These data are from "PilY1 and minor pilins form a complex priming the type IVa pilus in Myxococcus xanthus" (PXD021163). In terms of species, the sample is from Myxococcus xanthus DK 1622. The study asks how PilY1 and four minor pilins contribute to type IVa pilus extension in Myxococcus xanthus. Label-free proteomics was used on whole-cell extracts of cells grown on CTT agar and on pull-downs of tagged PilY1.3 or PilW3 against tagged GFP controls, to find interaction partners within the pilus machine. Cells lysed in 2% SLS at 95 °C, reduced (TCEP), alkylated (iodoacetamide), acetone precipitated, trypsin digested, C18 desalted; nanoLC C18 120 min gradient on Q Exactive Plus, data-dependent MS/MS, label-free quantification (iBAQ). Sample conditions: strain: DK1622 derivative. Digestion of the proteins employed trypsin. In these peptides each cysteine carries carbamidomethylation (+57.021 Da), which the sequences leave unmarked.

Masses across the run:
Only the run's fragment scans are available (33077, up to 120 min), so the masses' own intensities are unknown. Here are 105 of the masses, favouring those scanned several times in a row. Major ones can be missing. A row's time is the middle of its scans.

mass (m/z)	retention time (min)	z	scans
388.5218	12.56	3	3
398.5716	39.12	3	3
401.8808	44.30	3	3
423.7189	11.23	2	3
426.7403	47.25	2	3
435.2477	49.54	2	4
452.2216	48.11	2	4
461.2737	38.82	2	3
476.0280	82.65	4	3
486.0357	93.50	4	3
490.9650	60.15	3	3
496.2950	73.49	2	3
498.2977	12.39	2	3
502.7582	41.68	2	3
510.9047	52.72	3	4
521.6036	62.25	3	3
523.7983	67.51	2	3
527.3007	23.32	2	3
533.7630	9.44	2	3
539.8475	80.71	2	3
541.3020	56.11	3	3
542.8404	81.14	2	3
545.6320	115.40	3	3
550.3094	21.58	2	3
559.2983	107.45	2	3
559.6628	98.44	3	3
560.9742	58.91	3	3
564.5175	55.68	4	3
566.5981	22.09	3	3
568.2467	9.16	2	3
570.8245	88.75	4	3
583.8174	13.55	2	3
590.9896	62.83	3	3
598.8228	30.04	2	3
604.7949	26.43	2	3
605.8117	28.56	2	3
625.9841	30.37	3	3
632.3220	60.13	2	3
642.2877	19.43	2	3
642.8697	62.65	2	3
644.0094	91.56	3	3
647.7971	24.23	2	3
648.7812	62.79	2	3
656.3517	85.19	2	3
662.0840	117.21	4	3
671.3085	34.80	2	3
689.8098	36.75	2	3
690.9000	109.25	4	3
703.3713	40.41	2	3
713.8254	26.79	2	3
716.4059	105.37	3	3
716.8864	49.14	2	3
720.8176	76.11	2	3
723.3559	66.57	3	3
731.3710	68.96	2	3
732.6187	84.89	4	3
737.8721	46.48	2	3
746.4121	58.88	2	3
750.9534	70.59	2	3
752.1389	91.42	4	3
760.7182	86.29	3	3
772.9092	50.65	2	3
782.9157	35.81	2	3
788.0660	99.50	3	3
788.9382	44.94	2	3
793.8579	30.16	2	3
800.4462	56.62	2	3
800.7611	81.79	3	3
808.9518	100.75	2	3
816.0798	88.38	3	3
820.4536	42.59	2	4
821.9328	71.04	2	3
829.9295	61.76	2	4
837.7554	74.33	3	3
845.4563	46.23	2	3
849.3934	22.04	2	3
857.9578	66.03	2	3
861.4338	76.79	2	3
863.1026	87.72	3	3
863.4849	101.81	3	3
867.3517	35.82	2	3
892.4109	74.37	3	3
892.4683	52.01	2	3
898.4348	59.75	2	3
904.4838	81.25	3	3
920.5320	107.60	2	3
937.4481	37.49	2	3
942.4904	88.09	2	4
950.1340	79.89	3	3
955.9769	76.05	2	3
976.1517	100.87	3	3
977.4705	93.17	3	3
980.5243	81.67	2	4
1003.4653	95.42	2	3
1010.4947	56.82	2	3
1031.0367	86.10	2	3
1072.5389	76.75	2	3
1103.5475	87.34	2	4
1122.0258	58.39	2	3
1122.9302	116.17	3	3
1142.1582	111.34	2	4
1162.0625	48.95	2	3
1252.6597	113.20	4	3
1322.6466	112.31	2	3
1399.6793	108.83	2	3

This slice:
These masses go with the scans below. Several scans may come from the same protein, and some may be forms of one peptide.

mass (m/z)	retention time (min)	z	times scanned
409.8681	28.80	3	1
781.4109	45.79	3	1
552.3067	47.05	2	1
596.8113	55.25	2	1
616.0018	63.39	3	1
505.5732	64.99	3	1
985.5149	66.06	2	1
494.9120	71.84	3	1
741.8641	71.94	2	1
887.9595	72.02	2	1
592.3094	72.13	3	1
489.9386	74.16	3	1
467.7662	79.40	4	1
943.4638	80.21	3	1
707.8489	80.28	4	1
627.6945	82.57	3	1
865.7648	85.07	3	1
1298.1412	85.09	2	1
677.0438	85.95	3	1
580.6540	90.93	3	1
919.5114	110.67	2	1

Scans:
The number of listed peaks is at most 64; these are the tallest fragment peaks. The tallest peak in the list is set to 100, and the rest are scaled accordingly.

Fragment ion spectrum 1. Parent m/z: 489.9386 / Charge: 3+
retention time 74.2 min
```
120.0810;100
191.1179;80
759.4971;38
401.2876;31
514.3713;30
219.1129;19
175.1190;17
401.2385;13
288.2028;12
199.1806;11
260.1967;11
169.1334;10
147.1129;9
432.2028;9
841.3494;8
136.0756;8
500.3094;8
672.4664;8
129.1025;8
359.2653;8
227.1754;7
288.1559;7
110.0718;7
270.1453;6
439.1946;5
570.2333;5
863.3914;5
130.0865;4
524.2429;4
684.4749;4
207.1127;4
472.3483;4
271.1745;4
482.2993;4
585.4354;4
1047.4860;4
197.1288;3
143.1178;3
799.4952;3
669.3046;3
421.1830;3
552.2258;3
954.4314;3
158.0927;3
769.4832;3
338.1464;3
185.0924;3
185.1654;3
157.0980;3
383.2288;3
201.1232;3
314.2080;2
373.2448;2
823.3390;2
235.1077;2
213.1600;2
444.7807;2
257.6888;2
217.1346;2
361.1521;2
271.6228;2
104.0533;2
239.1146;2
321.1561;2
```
Likeliest peptide: AEHTMVDGLILLR [moderate]; or AEHTMVDGLLLLR [very weak]
Leucine and isoleucine cannot be told apart here.
Fragment assignments (best match):
mz,ion
104.0533,imm. M
110.0718,imm. H
158.0927,y1-NH3
175.1190,y1
257.6888,y4^2
271.1745,y2-NH3
288.2028,y2
338.1464,b3
401.2876,y3
421.1830,b8^2
439.1946,b4
514.3713,y4
552.2258,b5-H2O
570.2333,b5
669.3046,b6
684.4749,y6
799.4952,y7
823.3390,b8-H2O
841.3494,b8
954.4314,b9
Apparently also in the isolation window: AFSSLLVLK (2+), giving y1 147.1129, b2 219.1129, y2 260.1967, y3 359.2653, y4 472.3483, y5 585.4354, y6 672.4664, y7 759.4971

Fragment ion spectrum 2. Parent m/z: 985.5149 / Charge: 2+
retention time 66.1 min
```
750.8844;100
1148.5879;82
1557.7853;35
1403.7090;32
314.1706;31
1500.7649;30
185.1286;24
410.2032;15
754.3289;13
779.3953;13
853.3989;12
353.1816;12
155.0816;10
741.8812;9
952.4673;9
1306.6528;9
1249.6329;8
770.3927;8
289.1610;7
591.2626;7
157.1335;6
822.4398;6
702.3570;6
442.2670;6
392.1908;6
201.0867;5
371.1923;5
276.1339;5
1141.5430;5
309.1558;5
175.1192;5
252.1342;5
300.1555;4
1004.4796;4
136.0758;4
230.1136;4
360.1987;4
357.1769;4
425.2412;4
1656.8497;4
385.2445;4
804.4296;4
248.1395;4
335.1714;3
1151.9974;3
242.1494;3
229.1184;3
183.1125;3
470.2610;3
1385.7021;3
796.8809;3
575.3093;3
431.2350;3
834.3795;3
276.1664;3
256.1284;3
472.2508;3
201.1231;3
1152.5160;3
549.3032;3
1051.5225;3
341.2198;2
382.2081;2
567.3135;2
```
Likeliest peptide: LAEVGPPGTPVVVYCAAGGR [very strong]
Fragment assignments:
mz,ion
136.0758,imm. Y
155.0816,int. GP
157.1335,a2
175.1192,y1
185.1286,b2
201.0867,int. AE
201.1231,int. EV-CO
229.1184,int. EV
252.1342,int. GPP
256.1284,int. PGT
289.1610,y3
300.1555,int. AEV
309.1558,int. GPPG
314.1706,b3
353.1816,int. PPGT
357.1769,int. AEVG
360.1987,y4
431.2350,y5
442.2670,a5
470.2610,b5
549.3032,b6-H2O
567.3135,b6
591.2626,y6
702.3570,y14^2
741.8812,y15-H2O^2
750.8844,y15^2
754.3289,y7
770.3927,y16-H2O^2
779.3953,y16^2
804.4296,b9-H2O
822.4398,b9
853.3989,y8
952.4673,y9
1148.5879,y11
1249.6329,y12
1306.6528,y13
1385.7021,y14-H2O
1403.7090,y14
1500.7649,y15
1557.7853,y16
1656.8497,y17

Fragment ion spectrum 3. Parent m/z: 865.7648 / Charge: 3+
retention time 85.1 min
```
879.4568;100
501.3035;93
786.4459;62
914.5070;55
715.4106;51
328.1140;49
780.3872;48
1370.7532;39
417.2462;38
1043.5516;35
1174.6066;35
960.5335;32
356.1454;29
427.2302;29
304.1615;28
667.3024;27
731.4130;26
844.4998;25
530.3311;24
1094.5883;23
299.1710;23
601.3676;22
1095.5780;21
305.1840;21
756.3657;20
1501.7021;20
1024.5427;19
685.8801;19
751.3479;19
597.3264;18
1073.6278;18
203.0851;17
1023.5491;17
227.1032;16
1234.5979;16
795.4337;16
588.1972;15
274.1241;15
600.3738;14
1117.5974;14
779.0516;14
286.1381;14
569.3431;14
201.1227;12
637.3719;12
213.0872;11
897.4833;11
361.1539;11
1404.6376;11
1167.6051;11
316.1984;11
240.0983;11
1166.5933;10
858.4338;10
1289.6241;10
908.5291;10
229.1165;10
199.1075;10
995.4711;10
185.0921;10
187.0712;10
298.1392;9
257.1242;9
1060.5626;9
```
Likeliest peptide: LGQQPLSALDAPDDMEQANALIER [very strong]
Fragment assignments:
mz,ion
257.1242,int. ANA
299.1710,b3
304.1615,y2
328.1140,int. PDD
417.2462,y3
427.2302,b4
530.3311,y4
588.1972,int. PDDME
597.3264,int. PLSALD
601.3676,y5
637.3719,b6
715.4106,y6
751.3479,y13^2
786.4459,y7
795.4337,b8
897.4833,y8-NH3
908.5291,b9
914.5070,y8
1023.5491,b10
1043.5516,y9
1094.5883,b11
1174.6066,y10
1289.6241,y11
1404.6376,y12
1501.7021,y13

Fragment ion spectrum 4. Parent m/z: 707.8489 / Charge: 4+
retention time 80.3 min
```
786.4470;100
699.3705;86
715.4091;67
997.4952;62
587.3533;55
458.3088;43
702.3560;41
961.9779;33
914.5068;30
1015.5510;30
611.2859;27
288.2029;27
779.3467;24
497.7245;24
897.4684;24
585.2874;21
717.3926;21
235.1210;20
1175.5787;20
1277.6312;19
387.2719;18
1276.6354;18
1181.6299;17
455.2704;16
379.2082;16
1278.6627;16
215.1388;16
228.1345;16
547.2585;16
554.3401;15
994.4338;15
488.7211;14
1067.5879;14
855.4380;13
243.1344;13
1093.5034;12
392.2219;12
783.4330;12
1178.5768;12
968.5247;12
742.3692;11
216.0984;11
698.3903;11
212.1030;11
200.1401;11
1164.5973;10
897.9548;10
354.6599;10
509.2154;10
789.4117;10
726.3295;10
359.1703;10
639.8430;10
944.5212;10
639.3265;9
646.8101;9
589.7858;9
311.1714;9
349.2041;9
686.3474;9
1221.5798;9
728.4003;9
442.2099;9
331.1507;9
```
Likeliest peptide: LAPDMHNLASQVQFTCTQAQEAVLR [very strong]
Fragment assignments:
mz,ion
200.1401,int. NL-CO
216.0984,int. SQ
228.1345,int. NL
288.2029,y2
349.2041,y6-H2O^2
387.2719,y3
458.3088,y4
587.3533,y5
589.7858,b11^2
639.3265,b12^2
698.3903,y6-NH3
715.4091,y6
779.3467,b7
786.4470,y7
897.4684,y8-NH3
914.5068,y8
1015.5510,y9
1175.5787,y10
1178.5768,b11
1276.6354,y11
1277.6312,b12

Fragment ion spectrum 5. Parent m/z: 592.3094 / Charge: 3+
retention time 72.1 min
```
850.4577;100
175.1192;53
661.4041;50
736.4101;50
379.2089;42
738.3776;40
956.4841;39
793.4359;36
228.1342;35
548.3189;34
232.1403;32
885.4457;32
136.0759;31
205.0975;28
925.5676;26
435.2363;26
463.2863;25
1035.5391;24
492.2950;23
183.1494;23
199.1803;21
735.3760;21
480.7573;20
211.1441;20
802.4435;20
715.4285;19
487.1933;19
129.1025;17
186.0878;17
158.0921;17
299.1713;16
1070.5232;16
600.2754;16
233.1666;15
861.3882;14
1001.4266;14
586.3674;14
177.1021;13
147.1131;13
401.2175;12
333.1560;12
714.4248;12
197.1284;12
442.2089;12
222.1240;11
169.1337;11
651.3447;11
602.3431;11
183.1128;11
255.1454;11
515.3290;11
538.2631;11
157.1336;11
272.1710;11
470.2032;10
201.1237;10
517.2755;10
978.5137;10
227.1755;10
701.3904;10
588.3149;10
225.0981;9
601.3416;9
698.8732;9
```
Likeliest peptide: HSFDITQDGIIIYPR [very strong]
Fragment assignments:
mz,ion
136.0759,imm. Y
158.0921,y1-NH3
175.1192,y1
225.0981,b2
255.1454,y2-NH3
272.1710,y2
435.2363,y3
487.1933,b4
548.3189,y4
600.2754,b5
661.4041,y5
1001.4266,b9
Apparently also in the isolation window: FGQGGPFLFGR (2+), giving b2 205.0975, y2 232.1403, b3 333.1560, y3 379.2089, y4 492.2950, y6 736.4101, y7 793.4359, y8 850.4577, y9 978.5137, y10 1035.5391

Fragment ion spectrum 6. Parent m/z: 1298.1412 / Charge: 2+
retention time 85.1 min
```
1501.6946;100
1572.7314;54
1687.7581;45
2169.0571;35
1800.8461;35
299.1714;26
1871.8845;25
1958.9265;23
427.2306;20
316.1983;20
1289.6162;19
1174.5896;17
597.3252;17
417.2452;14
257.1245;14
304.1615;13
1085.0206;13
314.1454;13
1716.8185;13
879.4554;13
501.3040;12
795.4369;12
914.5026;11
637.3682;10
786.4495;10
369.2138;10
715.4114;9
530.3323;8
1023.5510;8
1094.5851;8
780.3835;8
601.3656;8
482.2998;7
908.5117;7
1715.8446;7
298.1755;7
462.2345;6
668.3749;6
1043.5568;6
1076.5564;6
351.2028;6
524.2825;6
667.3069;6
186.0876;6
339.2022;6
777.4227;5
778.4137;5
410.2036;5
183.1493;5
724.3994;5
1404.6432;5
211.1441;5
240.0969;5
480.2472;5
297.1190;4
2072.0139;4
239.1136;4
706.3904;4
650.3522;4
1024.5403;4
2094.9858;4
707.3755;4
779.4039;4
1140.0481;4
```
Same neutral mass as scan 3, at another charge and at about the same time. Shared peaks include that scan's y6, y7, y8, y9, y10, y11, y12 and y13.
Likeliest peptide: LGQQPLSALDAPDDMEQANALIER [very strong]
Fragment assignments:
mz,ion
183.1493,int. PL-CO
186.0876,int. GQ
211.1441,int. PL
257.1245,int. QQ
298.1755,int. PLS
299.1714,b3
304.1615,y2
314.1454,int. GQQ
339.2022,int. QPL
369.2138,int. PLSA
410.2036,b4-NH3
417.2452,y3
427.2306,b4
482.2998,int. PLSAL
524.2825,b5
530.3323,y4
597.3252,int. PLSALD
601.3656,y5
637.3682,b6
706.3904,b7-H2O
707.3755,b7-NH3
715.4114,y6
724.3994,b7
777.4227,b8-H2O
778.4137,b8-NH3
786.4495,y7
795.4369,b8
908.5117,b9
914.5026,y8
1023.5510,b10
1043.5568,y9
1085.0206,y20^2
1094.5851,b11
1140.0481,y21-H2O^2
1174.5896,y10
1289.6162,y11
1404.6432,y12
1501.6946,y13
1572.7314,y14
1687.7581,y15
1800.8461,y16
1871.8845,y17
1958.9265,y18
2072.0139,y19
2169.0571,y20

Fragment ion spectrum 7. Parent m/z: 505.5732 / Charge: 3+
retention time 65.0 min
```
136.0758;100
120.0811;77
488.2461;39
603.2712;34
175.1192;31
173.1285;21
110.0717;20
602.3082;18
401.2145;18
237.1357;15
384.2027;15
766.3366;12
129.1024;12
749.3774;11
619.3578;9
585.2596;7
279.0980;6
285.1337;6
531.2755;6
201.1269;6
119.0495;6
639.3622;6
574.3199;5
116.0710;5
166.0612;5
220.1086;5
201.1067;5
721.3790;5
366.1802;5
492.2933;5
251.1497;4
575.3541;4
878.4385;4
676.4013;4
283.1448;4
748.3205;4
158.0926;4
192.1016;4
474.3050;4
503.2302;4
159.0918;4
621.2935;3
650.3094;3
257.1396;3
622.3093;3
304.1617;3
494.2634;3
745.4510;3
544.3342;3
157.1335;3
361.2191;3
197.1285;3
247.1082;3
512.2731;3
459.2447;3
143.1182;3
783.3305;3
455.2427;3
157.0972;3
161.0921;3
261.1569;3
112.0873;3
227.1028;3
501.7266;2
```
Likeliest peptide: VHFFAFYDSPER [very strong]
Fragment assignments:
mz,ion
110.0717,imm. H
112.0873,imm. R-NH3
120.0811,imm. F
136.0758,imm. Y
158.0926,y1-NH3
175.1192,y1
227.1028,int. PE
237.1357,b2
257.1396,int. HF-CO
279.0980,int. YD
285.1337,int. HF
304.1617,y2
366.1802,int. FFA
384.2027,b3
401.2145,y3
488.2461,y4
531.2755,b4
585.2596,y5-H2O
602.3082,b5
603.2712,y5
721.3790,a6
748.3205,y6-H2O
749.3774,b6
766.3366,y6

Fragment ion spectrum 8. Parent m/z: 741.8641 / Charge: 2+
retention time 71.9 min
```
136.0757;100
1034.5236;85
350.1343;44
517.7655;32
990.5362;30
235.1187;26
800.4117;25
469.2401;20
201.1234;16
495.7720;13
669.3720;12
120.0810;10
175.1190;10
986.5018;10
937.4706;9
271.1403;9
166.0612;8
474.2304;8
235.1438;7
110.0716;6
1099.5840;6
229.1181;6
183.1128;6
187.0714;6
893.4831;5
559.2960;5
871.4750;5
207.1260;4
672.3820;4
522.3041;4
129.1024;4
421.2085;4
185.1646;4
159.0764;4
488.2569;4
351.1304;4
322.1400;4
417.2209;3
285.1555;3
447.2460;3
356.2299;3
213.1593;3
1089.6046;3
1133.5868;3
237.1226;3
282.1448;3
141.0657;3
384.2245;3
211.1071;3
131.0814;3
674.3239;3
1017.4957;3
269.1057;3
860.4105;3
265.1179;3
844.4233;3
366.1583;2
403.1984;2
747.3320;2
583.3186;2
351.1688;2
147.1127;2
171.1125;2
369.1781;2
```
Likeliest peptide: ADYVPHMFAYLR [very strong]
Fragment assignments:
mz,ion
110.0716,imm. H
120.0810,imm. F
136.0757,imm. Y
159.0764,a2
175.1190,y1
187.0714,b2
207.1260,int. PH-CO
235.1187,int. PH
269.1057,int. HM
322.1400,a3
350.1343,b3
366.1583,int. PHM
469.2401,y7^2
517.7655,y8^2
522.3041,y4
669.3720,y5
747.3320,int. PHMFAY
800.4117,y6
937.4706,y7
1017.4957,y8-NH3
1034.5236,y8
1133.5868,y9
Apparently also in the isolation window: EVASFGGDVTGLVPPNVHEGLK (3+), giving y1 147.1127, b2 229.1181, y5 583.3186, y8 893.4831, y9 990.5362, y10 1089.6046

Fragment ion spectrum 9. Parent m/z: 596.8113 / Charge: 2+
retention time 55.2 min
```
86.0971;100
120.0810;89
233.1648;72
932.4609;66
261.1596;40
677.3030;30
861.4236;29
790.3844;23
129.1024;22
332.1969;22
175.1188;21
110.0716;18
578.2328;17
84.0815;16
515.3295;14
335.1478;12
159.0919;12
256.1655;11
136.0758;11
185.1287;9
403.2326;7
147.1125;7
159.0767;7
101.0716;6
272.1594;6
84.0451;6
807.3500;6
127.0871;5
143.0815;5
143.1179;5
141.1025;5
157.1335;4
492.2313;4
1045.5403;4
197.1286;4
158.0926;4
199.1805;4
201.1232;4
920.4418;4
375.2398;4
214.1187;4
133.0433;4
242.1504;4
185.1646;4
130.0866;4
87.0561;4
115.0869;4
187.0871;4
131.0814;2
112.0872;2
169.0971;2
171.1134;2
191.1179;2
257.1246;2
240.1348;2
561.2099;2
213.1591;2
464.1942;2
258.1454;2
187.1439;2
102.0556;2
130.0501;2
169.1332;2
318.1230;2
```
Likeliest peptide: FLAALVNECR [very strong]
Fragment assignments:
mz,ion
84.0451,imm. E-H2O
86.0971,imm. L/I
87.0561,imm. N
102.0556,imm. E
112.0872,imm. R-NH3
115.0869,int. AA-CO
120.0810,imm. F
133.0433,imm. C(cam)
143.0815,int. AA
157.1335,int. LA-CO
158.0926,y1-NH3
175.1188,y1
185.1287,int. LA
185.1646,int. LV-CO
213.1591,int. LV
214.1187,int. VN
233.1648,a2
256.1655,int. LAA
261.1596,b2
318.1230,y2-NH3
332.1969,b3
335.1478,y2
375.2398,a4
403.2326,b4
464.1942,y3
561.2099,y4-NH3
578.2328,y4
677.3030,y5
790.3844,y6
861.4236,y7
932.4609,y8
1045.5403,y9

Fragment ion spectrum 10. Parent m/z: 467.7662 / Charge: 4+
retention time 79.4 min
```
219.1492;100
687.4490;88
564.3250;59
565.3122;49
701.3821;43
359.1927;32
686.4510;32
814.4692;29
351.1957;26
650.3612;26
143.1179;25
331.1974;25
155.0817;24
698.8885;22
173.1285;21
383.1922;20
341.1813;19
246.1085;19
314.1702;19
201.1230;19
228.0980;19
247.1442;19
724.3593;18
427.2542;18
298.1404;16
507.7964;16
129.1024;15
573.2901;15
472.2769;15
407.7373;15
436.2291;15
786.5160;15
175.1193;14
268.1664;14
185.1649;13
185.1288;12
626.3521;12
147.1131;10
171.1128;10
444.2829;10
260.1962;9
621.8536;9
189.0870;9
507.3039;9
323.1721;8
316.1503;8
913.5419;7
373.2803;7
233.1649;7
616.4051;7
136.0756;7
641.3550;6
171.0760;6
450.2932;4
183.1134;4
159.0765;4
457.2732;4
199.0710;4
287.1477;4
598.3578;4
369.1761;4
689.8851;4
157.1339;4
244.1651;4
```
Likeliest peptide: ISTGIPGLDTVLHGGFRK [very strong]
Fragment assignments:
mz,ion
129.1024,y1-H2O
143.1179,int. GI-CO
147.1131,y1
155.0817,int. PG
159.0765,int. TG
171.0760,int. ST-H2O
171.1128,int. GI
173.1285,a2
183.1134,b2-H2O
189.0870,int. ST
201.1230,b2
228.0980,int. STG-H2O
246.1085,int. STG
268.1664,int. GIP
298.1404,int. DTV-H2O
316.1503,int. DTV
331.1974,a4
341.1813,b4-H2O
351.1957,y6^2
359.1927,b4
383.1922,int. PGLD
407.7373,y7^2
444.2829,a5
457.2732,y8^2
472.2769,b5
507.3039,y4
507.7964,y9^2
564.3250,y5
565.3122,y10^2
598.3578,a7
621.8536,y11^2
626.3521,b7
641.3550,y12-H2O^2
650.3612,y12^2
689.8851,y13-H2O^2
698.8885,y13^2
701.3821,y6
814.4692,y7
913.5419,y8

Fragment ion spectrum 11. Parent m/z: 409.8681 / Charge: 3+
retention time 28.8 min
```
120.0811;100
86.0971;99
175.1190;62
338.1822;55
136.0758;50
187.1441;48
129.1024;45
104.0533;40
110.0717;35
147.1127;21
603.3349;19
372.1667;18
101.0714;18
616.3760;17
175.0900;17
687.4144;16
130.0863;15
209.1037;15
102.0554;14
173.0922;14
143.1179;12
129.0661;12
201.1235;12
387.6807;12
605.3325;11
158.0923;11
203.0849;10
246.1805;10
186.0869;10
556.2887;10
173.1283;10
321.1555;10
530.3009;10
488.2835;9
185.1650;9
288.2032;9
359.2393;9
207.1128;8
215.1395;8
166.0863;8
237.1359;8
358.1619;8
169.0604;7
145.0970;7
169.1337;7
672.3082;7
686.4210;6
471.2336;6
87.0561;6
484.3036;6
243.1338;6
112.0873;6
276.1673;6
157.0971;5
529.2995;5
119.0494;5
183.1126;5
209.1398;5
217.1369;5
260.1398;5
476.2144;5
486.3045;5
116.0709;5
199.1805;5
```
Likeliest peptide: YAHVSNFAYR [very strong]
Fragment assignments:
mz,ion
87.0561,imm. N
110.0717,imm. H
112.0873,imm. R-NH3
120.0811,imm. F
136.0758,imm. Y
158.0923,y1-NH3
175.1190,y1
207.1128,a2
321.1555,y2-NH3
338.1822,y2
372.1667,b3
471.2336,b4
556.2887,y4
672.3082,b6

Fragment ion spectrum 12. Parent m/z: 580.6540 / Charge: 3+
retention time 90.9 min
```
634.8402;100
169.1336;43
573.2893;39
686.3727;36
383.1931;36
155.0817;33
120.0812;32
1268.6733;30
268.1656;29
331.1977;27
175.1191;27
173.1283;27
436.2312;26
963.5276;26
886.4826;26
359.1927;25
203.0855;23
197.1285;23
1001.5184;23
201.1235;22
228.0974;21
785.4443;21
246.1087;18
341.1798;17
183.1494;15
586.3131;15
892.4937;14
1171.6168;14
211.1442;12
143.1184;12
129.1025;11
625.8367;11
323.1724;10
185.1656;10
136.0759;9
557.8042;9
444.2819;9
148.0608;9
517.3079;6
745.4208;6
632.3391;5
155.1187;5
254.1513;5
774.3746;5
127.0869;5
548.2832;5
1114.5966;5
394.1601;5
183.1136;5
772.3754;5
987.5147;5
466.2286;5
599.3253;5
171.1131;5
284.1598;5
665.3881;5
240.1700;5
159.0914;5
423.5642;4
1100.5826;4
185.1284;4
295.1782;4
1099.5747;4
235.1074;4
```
Against scan 10, this peptide measures about 128.10 Da lighter. Recurring here: scan 10's b2 and b4. Shifted by that mass, divided by the ion's charge: that scan's y5 to 436.2312 (y4 here), y6 to 573.2893 (y5 here), y7 to 686.3727 (y6 here), y8 to 785.4443 (y7 here), y11^2 to 557.8042 (y10^2 here).
Likeliest peptide: ISTGIPGLDTVLHGGFR [very strong]
Fragment assignments:
mz,ion
120.0812,imm. F
127.0869,int. PG-CO
143.1184,int. GI-CO
155.0817,int. PG
171.1131,int. GI
173.1283,a2
175.1191,y1
183.1136,b2-H2O
183.1494,int. IP-CO
201.1235,b2
211.1442,int. IP
228.0974,int. STG-H2O
246.1087,int. STG
268.1656,int. GIP
284.1598,b3-H2O
331.1977,a4
341.1798,b4-H2O
359.1927,b4
383.1931,int. PGLD
436.2312,y4
557.8042,y10^2
573.2893,y5
586.3131,y11^2
625.8367,y12-H2O^2
634.8402,y12^2
686.3727,y6
785.4443,y7
886.4826,y8
1001.5184,y9
1114.5966,y10
1171.6168,y11
1268.6733,y12

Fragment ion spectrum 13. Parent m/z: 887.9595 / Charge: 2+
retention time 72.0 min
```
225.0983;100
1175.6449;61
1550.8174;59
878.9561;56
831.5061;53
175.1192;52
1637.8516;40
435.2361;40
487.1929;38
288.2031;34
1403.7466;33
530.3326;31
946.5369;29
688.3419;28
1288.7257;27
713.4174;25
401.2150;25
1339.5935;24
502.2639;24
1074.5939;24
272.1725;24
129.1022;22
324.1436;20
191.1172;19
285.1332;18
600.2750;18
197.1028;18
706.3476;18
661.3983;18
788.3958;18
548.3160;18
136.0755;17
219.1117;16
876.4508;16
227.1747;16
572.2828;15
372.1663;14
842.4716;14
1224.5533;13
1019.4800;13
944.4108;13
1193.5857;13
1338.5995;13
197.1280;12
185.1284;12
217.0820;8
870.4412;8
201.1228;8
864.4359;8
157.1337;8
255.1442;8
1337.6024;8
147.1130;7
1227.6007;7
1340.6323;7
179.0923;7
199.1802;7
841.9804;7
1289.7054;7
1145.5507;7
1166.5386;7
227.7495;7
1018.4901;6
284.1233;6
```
The same neutral mass as scan 5, in a different charge state and at about the same time. The peaks in common include that scan's b2, b4, b5, y1, y2, y3, y4 and y5.
Likeliest peptide: HSFDITQDGIIIYPR [very strong]
Fragment assignments:
mz,ion
136.0755,imm. Y
175.1192,y1
197.1028,a2
199.1802,int. II-CO
225.0983,b2
227.1747,int. II
255.1442,y2-NH3
272.1725,y2
372.1663,b3
435.2361,y3
487.1929,b4
548.3160,y4
572.2828,a5
600.2750,b5
661.3983,y5
831.5061,y7
878.9561,prec-H2O^2
944.4108,b8
946.5369,y8
1074.5939,y9
1175.6449,y10
1227.6007,b11
1288.7257,y11
1403.7466,y12
1550.8174,y13
1637.8516,y14

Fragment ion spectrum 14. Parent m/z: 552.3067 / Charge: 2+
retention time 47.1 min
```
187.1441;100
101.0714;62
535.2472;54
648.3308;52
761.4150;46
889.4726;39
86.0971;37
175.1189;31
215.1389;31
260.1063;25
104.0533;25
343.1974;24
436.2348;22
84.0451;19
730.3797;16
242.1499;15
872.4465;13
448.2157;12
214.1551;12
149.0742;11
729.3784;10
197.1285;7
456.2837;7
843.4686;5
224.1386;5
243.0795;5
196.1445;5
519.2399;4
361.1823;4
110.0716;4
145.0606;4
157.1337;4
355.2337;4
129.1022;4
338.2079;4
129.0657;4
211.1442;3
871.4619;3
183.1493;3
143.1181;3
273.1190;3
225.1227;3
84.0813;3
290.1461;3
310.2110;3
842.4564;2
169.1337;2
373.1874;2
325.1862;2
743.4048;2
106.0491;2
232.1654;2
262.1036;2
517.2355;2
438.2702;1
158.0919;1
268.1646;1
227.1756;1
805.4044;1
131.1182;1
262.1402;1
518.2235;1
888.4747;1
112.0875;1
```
Likeliest peptide: TLQLLSSADR [very strong]
Fragment assignments:
mz,ion
84.0451,imm. Q-NH3
86.0971,imm. L/I
101.0714,imm. Q
112.0875,imm. R-NH3
158.0919,y1-NH3
175.1189,y1
187.1441,a2
197.1285,b2-H2O
214.1551,int. LQ-CO
215.1389,b2
227.1756,int. LL
242.1499,int. LQ
273.1190,y2-NH3
290.1461,y2
325.1862,b3-H2O
343.1974,b3
355.2337,int. LQL
361.1823,y3
436.2348,y8-H2O^2
438.2702,b4-H2O
448.2157,y4
456.2837,b4
517.2355,y5-H2O
518.2235,y5-NH3
535.2472,y5
648.3308,y6
743.4048,y7-H2O
761.4150,y7
871.4619,y8-H2O
872.4465,y8-NH3
889.4726,y8

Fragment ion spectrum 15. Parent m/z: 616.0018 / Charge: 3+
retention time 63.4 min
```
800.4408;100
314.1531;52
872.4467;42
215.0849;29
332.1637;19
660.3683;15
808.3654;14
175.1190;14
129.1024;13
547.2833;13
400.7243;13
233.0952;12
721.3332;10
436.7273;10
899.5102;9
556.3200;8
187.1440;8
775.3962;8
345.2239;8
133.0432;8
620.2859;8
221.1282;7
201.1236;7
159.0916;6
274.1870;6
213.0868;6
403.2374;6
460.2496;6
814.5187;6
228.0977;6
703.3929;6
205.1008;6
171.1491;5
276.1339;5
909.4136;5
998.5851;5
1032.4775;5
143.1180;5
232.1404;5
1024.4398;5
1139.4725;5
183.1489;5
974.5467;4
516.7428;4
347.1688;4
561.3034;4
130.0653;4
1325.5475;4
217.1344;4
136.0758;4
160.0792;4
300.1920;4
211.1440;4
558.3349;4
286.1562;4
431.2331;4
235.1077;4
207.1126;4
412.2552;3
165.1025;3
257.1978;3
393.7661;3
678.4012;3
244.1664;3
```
Likeliest peptide: KKPLSFLCPDLSDVAR [very strong]
Fragment assignments:
mz,ion
129.1024,b2^2
133.0432,imm. C(cam)
175.1190,y1
257.1978,b2
345.2239,y3
436.7273,y8^2
460.2496,y4
516.7428,y9^2
547.2833,y5
660.3683,y6
775.3962,y7
814.5187,b7
872.4467,y8
974.5467,b8
1032.4775,y9
Apparently also in the isolation window: MTVVPFGPVQR (2+), giving b2 233.0952, b3 332.1637, b4 431.2331, y5 556.3200, y6 703.3929, y7 800.4408, y8 899.5102, y9 998.5851

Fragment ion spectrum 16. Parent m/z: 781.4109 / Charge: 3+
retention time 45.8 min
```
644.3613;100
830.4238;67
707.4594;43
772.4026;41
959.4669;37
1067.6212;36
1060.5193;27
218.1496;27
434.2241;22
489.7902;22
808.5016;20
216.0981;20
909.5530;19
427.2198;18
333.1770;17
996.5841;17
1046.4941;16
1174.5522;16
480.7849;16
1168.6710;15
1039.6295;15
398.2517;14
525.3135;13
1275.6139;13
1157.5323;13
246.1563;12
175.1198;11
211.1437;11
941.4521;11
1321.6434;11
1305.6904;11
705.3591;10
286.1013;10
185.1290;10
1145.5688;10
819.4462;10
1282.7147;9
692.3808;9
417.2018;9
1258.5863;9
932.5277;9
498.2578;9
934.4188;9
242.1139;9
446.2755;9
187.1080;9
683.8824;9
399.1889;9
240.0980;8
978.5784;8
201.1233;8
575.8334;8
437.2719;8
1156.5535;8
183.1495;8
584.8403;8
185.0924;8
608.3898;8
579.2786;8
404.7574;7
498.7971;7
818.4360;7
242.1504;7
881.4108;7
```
Likeliest peptide: ALGRPLVTTSATNTEGEPLTDAK [very strong]
Fragment assignments:
mz,ion
183.1495,int. PL-CO
185.1290,b2
201.1233,y2-NH3
211.1437,int. PL
216.0981,int. TN
218.1496,y2
242.1504,b3
333.1770,y3
398.2517,b4
404.7574,b8^2
417.2018,y4-NH3
427.2198,int. PLTD
434.2241,y4
446.2755,b9-H2O^2
489.7902,b10-H2O^2
498.2578,int. PLTDA
498.7971,b10^2
525.3135,b11-H2O^2
575.8334,b12-H2O^2
584.8403,b12^2
608.3898,b6
644.3613,y6
692.3808,b14^2
707.4594,b7
808.5016,b8
830.4238,y8
909.5530,b9
941.4521,y9-H2O
959.4669,y9
978.5784,b10-H2O
996.5841,b10
1039.6295,a11
1060.5193,y10
1067.6212,b11
1156.5535,y11-H2O
1157.5323,y11-NH3
1168.6710,b12
1174.5522,y11
1258.5863,y12-NH3
1275.6139,y12
1282.7147,b13

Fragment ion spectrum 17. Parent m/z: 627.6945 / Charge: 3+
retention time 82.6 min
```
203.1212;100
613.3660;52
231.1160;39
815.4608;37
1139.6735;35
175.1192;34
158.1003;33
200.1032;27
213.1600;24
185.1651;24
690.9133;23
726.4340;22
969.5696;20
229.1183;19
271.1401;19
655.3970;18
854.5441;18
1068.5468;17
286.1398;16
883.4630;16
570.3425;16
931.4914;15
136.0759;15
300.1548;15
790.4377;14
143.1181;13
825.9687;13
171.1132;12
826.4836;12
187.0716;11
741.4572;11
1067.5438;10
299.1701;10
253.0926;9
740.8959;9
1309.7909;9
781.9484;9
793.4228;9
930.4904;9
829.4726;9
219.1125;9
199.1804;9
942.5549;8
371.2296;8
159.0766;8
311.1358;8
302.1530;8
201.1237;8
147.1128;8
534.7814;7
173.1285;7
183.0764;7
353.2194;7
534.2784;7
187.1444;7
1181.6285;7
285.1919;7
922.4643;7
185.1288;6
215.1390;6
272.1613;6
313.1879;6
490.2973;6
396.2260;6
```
Likeliest peptide: MVAQAAGIGLDLKPLIDR [very strong]
Fragment assignments:
mz,ion
143.1181,int. VA-CO
171.1132,int. VA
175.1192,y1
200.1032,int. AQ
201.1237,int. LD-CO
203.1212,a2
229.1183,int. LD
231.1160,b2
271.1401,int. AQA
286.1398,int. GLD
299.1701,int. VAQ
302.1530,b3
313.1879,int. AAGI
371.2296,y6^2
570.3425,y10^2
613.3660,y5
655.3970,y12^2
690.9133,y13^2
726.4340,y14^2
741.4572,y6
781.9484,y15-NH3^2
825.9687,y16^2
854.5441,y7
969.5696,y8
1139.6735,y10
1309.7909,y12

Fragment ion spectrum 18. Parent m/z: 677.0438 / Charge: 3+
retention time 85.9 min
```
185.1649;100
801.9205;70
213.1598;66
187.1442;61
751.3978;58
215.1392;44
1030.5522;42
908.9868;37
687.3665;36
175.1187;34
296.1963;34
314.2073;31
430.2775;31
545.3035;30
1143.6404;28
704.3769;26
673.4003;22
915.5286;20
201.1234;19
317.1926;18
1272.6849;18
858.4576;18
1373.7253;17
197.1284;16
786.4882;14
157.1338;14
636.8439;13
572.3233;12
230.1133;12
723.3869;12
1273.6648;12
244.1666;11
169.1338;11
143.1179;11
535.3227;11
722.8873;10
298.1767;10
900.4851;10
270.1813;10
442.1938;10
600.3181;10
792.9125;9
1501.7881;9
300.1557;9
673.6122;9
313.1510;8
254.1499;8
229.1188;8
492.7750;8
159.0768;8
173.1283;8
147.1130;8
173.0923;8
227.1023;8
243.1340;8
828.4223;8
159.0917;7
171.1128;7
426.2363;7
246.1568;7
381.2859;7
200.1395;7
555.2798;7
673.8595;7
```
Likeliest peptide: VLTLTGATELDELKDIAAR [moderate]; or VLTLTGATEIDELKDIAAR [very weak]
Leucine and isoleucine cannot be told apart here.
Fragment assignments (best match):
mz,ion
159.0768,int. TG
173.0923,int. AT
175.1187,y1
185.1649,a2
187.1442,int. LT-CO
197.1284,int. LT-H2O
201.1234,int. LD-CO
213.1598,b2
215.1392,int. LT
229.1188,int. LD
230.1133,int. TGA
243.1340,int. EL
246.1568,y2
296.1963,b3-H2O
300.1557,int. DIA
314.2073,b3
317.1926,y3
430.2775,y4
545.3035,y5
572.3233,y10^2
636.8439,y11^2
673.4003,y6
687.3665,y12^2
722.8873,y13^2
723.3869,y13^2 isotope
751.3978,y14^2
786.4882,y7
792.9125,y15-H2O^2
801.9205,y15^2
858.4576,y16^2
908.9868,y17^2
915.5286,y8
1030.5522,y9
1143.6404,y10
1272.6849,y11
1373.7253,y12
1501.7881,y14

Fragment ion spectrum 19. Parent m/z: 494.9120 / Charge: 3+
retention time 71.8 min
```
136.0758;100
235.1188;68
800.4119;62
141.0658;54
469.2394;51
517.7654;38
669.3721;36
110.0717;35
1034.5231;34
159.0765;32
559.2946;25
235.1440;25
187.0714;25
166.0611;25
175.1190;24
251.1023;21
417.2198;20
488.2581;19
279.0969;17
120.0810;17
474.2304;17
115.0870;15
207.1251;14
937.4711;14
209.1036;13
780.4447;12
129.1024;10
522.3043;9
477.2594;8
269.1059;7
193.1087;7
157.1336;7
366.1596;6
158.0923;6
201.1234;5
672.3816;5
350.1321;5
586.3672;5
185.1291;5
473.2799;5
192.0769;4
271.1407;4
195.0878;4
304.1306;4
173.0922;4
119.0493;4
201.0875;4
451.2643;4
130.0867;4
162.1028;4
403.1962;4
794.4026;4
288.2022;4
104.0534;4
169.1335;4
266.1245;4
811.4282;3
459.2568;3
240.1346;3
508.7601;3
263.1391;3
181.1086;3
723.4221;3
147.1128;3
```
The same neutral mass as scan 8, at another charge and at about the same time. Recurring here: scan 8's y1, y4, y5, y6, y7, y7^2, y8 and y8^2.
Likeliest peptide: ADYVPHMFAYLR [very strong]
Fragment assignments:
mz,ion
104.0534,imm. M
110.0717,imm. H
120.0810,imm. F
136.0758,imm. Y
158.0923,y1-NH3
159.0765,a2
175.1190,y1
187.0714,b2
207.1251,int. PH-CO
235.1188,int. PH
235.1440,int. YV-CO
251.1023,int. DY-CO
263.1391,int. YV
269.1059,int. HM
279.0969,int. DY
288.2022,y2
350.1321,b3
366.1596,int. PHM
451.2643,y3
469.2394,y7^2
517.7654,y8^2
522.3043,y4
669.3721,y5
800.4119,y6
937.4711,y7
1034.5231,y8
Apparently also in the isolation window: VGNLLDQALAAGANR (3+), giving b3 271.1407, y4 417.2198, y5 488.2581, y6 559.2946, y7 672.3816, b8 811.4282

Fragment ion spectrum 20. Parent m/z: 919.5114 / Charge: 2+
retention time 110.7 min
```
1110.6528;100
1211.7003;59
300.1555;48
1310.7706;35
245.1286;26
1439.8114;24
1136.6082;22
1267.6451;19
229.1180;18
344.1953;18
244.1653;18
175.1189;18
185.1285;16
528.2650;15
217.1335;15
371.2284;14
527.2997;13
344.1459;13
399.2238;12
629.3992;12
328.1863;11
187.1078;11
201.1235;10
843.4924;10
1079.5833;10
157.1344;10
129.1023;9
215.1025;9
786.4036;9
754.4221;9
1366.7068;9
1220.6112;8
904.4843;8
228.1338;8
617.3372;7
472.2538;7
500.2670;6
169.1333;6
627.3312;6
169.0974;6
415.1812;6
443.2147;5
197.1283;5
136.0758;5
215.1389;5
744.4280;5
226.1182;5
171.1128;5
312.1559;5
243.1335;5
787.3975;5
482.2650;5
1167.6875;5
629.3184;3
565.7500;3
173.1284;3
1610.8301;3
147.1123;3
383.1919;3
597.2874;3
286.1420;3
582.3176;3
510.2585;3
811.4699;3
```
Likeliest peptide: ALDVEVTPAVVDLLVER [strong]
Fragment assignments:
mz,ion
157.1344,a2
169.0974,int. PA
171.1128,int. AV
173.1284,int. VT-CO
175.1189,y1
185.1285,b2
187.1078,int. DV-CO
201.1235,int. VT
215.1025,int. DV
229.1180,int. LD
300.1555,b3
328.1863,int. LDV
344.1459,int. DVE
371.2284,a4
399.2238,b4
443.2147,int. DVEV
510.2585,b5-H2O
528.2650,b5
627.3312,b6
629.3992,y5
744.4280,y6
843.4924,y7
1110.6528,y10
1211.7003,y11
1310.7706,y12
1439.8114,y13

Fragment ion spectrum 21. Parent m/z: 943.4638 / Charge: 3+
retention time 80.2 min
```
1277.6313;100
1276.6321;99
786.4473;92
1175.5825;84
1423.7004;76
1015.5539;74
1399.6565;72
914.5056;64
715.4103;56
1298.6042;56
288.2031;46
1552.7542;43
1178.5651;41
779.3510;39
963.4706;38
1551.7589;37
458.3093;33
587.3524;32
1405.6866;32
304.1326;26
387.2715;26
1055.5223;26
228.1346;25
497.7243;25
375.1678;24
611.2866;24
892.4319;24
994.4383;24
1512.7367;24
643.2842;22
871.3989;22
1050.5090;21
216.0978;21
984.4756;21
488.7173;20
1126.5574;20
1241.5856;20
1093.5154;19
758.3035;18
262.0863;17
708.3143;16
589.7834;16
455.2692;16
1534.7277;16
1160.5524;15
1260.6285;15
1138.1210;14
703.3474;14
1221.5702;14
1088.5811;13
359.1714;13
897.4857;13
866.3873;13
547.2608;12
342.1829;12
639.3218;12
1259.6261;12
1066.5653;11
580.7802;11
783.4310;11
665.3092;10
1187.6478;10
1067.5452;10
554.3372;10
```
The same neutral mass as scan 4, at another charge and at about the same time. Shared peaks include scan 4's y4, y5, y6, y7, y8, y9, y10 and y11.
Likeliest peptide: LAPDMHNLASQVQFTCTQAQEAVLR [very strong]
Fragment assignments:
mz,ion
216.0978,int. SQ
228.1346,int. NL
262.0863,int. TC
288.2031,y2
387.2715,y3
458.3093,y4
580.7802,b11-H2O^2
587.3524,y5
589.7834,b11^2
639.3218,b12^2
665.3092,b6
703.3474,b13^2
708.3143,int. PDMHNL
715.4103,y6
779.3510,b7
786.4473,y7
892.4319,b8
897.4857,y8-NH3
914.5056,y8
963.4706,b9
1015.5539,y9
1050.5090,b10
1160.5524,b11-H2O
1175.5825,y10
1178.5651,b11
1221.5702,b22^2
1259.6261,b12-H2O
1260.6285,b12-H2O isotope
1276.6321,y11
1277.6313,b12
1405.6866,b13
1423.7004,y12
1551.7589,y13
1552.7542,b14

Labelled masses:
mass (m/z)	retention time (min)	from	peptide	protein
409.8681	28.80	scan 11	YAHVSNFAYR	Sua5/YciO/YrdC/YwlC family protein (Q1D5P5)
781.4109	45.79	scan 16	ALGRPLVTTSATNTEGEPLTDAK	Sua5/YciO/YrdC/YwlC family protein (Q1D5P5)
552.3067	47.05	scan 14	TLQLLSSADR	DUF1993 domain-containing protein (Q1DAD6)
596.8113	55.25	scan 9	FLAALVNECR	non-specific serine/threonine protein kinase (Q1CXY6)
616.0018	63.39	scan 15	KKPLSFLCPDLSDVAR	Sua5/YciO/YrdC/YwlC family protein (Q1D5P5)
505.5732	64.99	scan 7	VHFFAFYDSPER	non-specific serine/threonine protein kinase (Q1CXY6)
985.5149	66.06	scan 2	LAEVGPPGTPVVVYCAAGGR	Rhodanese domain protein (Q1DFU2)
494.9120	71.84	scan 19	ADYVPHMFAYLR	DUF1993 domain-containing protein (Q1DAD6)
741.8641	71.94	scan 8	ADYVPHMFAYLR	DUF1993 domain-containing protein (Q1DAD6)
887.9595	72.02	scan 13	HSFDITQDGIIIYPR	non-specific serine/threonine protein kinase (Q1CXY6)
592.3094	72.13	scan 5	HSFDITQDGIIIYPR	non-specific serine/threonine protein kinase (Q1CXY6)
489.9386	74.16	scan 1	AEHTMVDGLILLR (I or L uncertain)	non-specific serine/threonine protein kinase (Q1CXY6)
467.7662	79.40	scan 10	ISTGIPGLDTVLHGGFRK	non-specific serine/threonine protein kinase (Q1CXY6)
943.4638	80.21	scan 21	LAPDMHNLASQVQFTCTQAQEAVLR	DUF1993 domain-containing protein (Q1DAD6)
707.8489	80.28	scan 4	LAPDMHNLASQVQFTCTQAQEAVLR	DUF1993 domain-containing protein (Q1DAD6)
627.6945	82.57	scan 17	MVAQAAGIGLDLKPLIDR	non-specific serine/threonine protein kinase (Q1CXY6)
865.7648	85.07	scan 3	LGQQPLSALDAPDDMEQANALIER	DUF1993 domain-containing protein (Q1DAD6)
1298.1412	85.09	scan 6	LGQQPLSALDAPDDMEQANALIER	DUF1993 domain-containing protein (Q1DAD6)
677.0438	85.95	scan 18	VLTLTGATELDELKDIAAR (I or L uncertain)	ClpA/B family protein (Q1DC82)
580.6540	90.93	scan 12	ISTGIPGLDTVLHGGFR	non-specific serine/threonine protein kinase (Q1CXY6)
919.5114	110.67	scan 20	ALDVEVTPAVVDLLVER	ClpA/B family protein (Q1DC82)

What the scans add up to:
- Scans 1, 5, 7, 9, 10, 12, 13 and 17: 7 peptides of non-specific serine/threonine protein kinase (MXAN_6619, Q1CXY6). These scans cover residues 12-29, 176-188, 215-229, 297-326 and 381-390 of its 500 residues.
- Scans 3, 4, 6, 8, 14, 19 and 21: 4 peptides of DUF1993 domain-containing protein (MXAN_2164, Q1DAD6). These scans cover residues 44-102 and 160-171 of its 175 residues.
- Scans 11, 15 and 16: 3 peptides of Sua5/YciO/YrdC/YwlC family protein (MXAN_3846, Q1D5P5). These scans cover residues 63-88 and 135-157 of its 203 residues.
- Scans 18 and 20: 2 peptides of ClpA/B family protein (MXAN_1484, Q1DC82). These scans cover residues 539-555 and 885-903 of its 966 residues.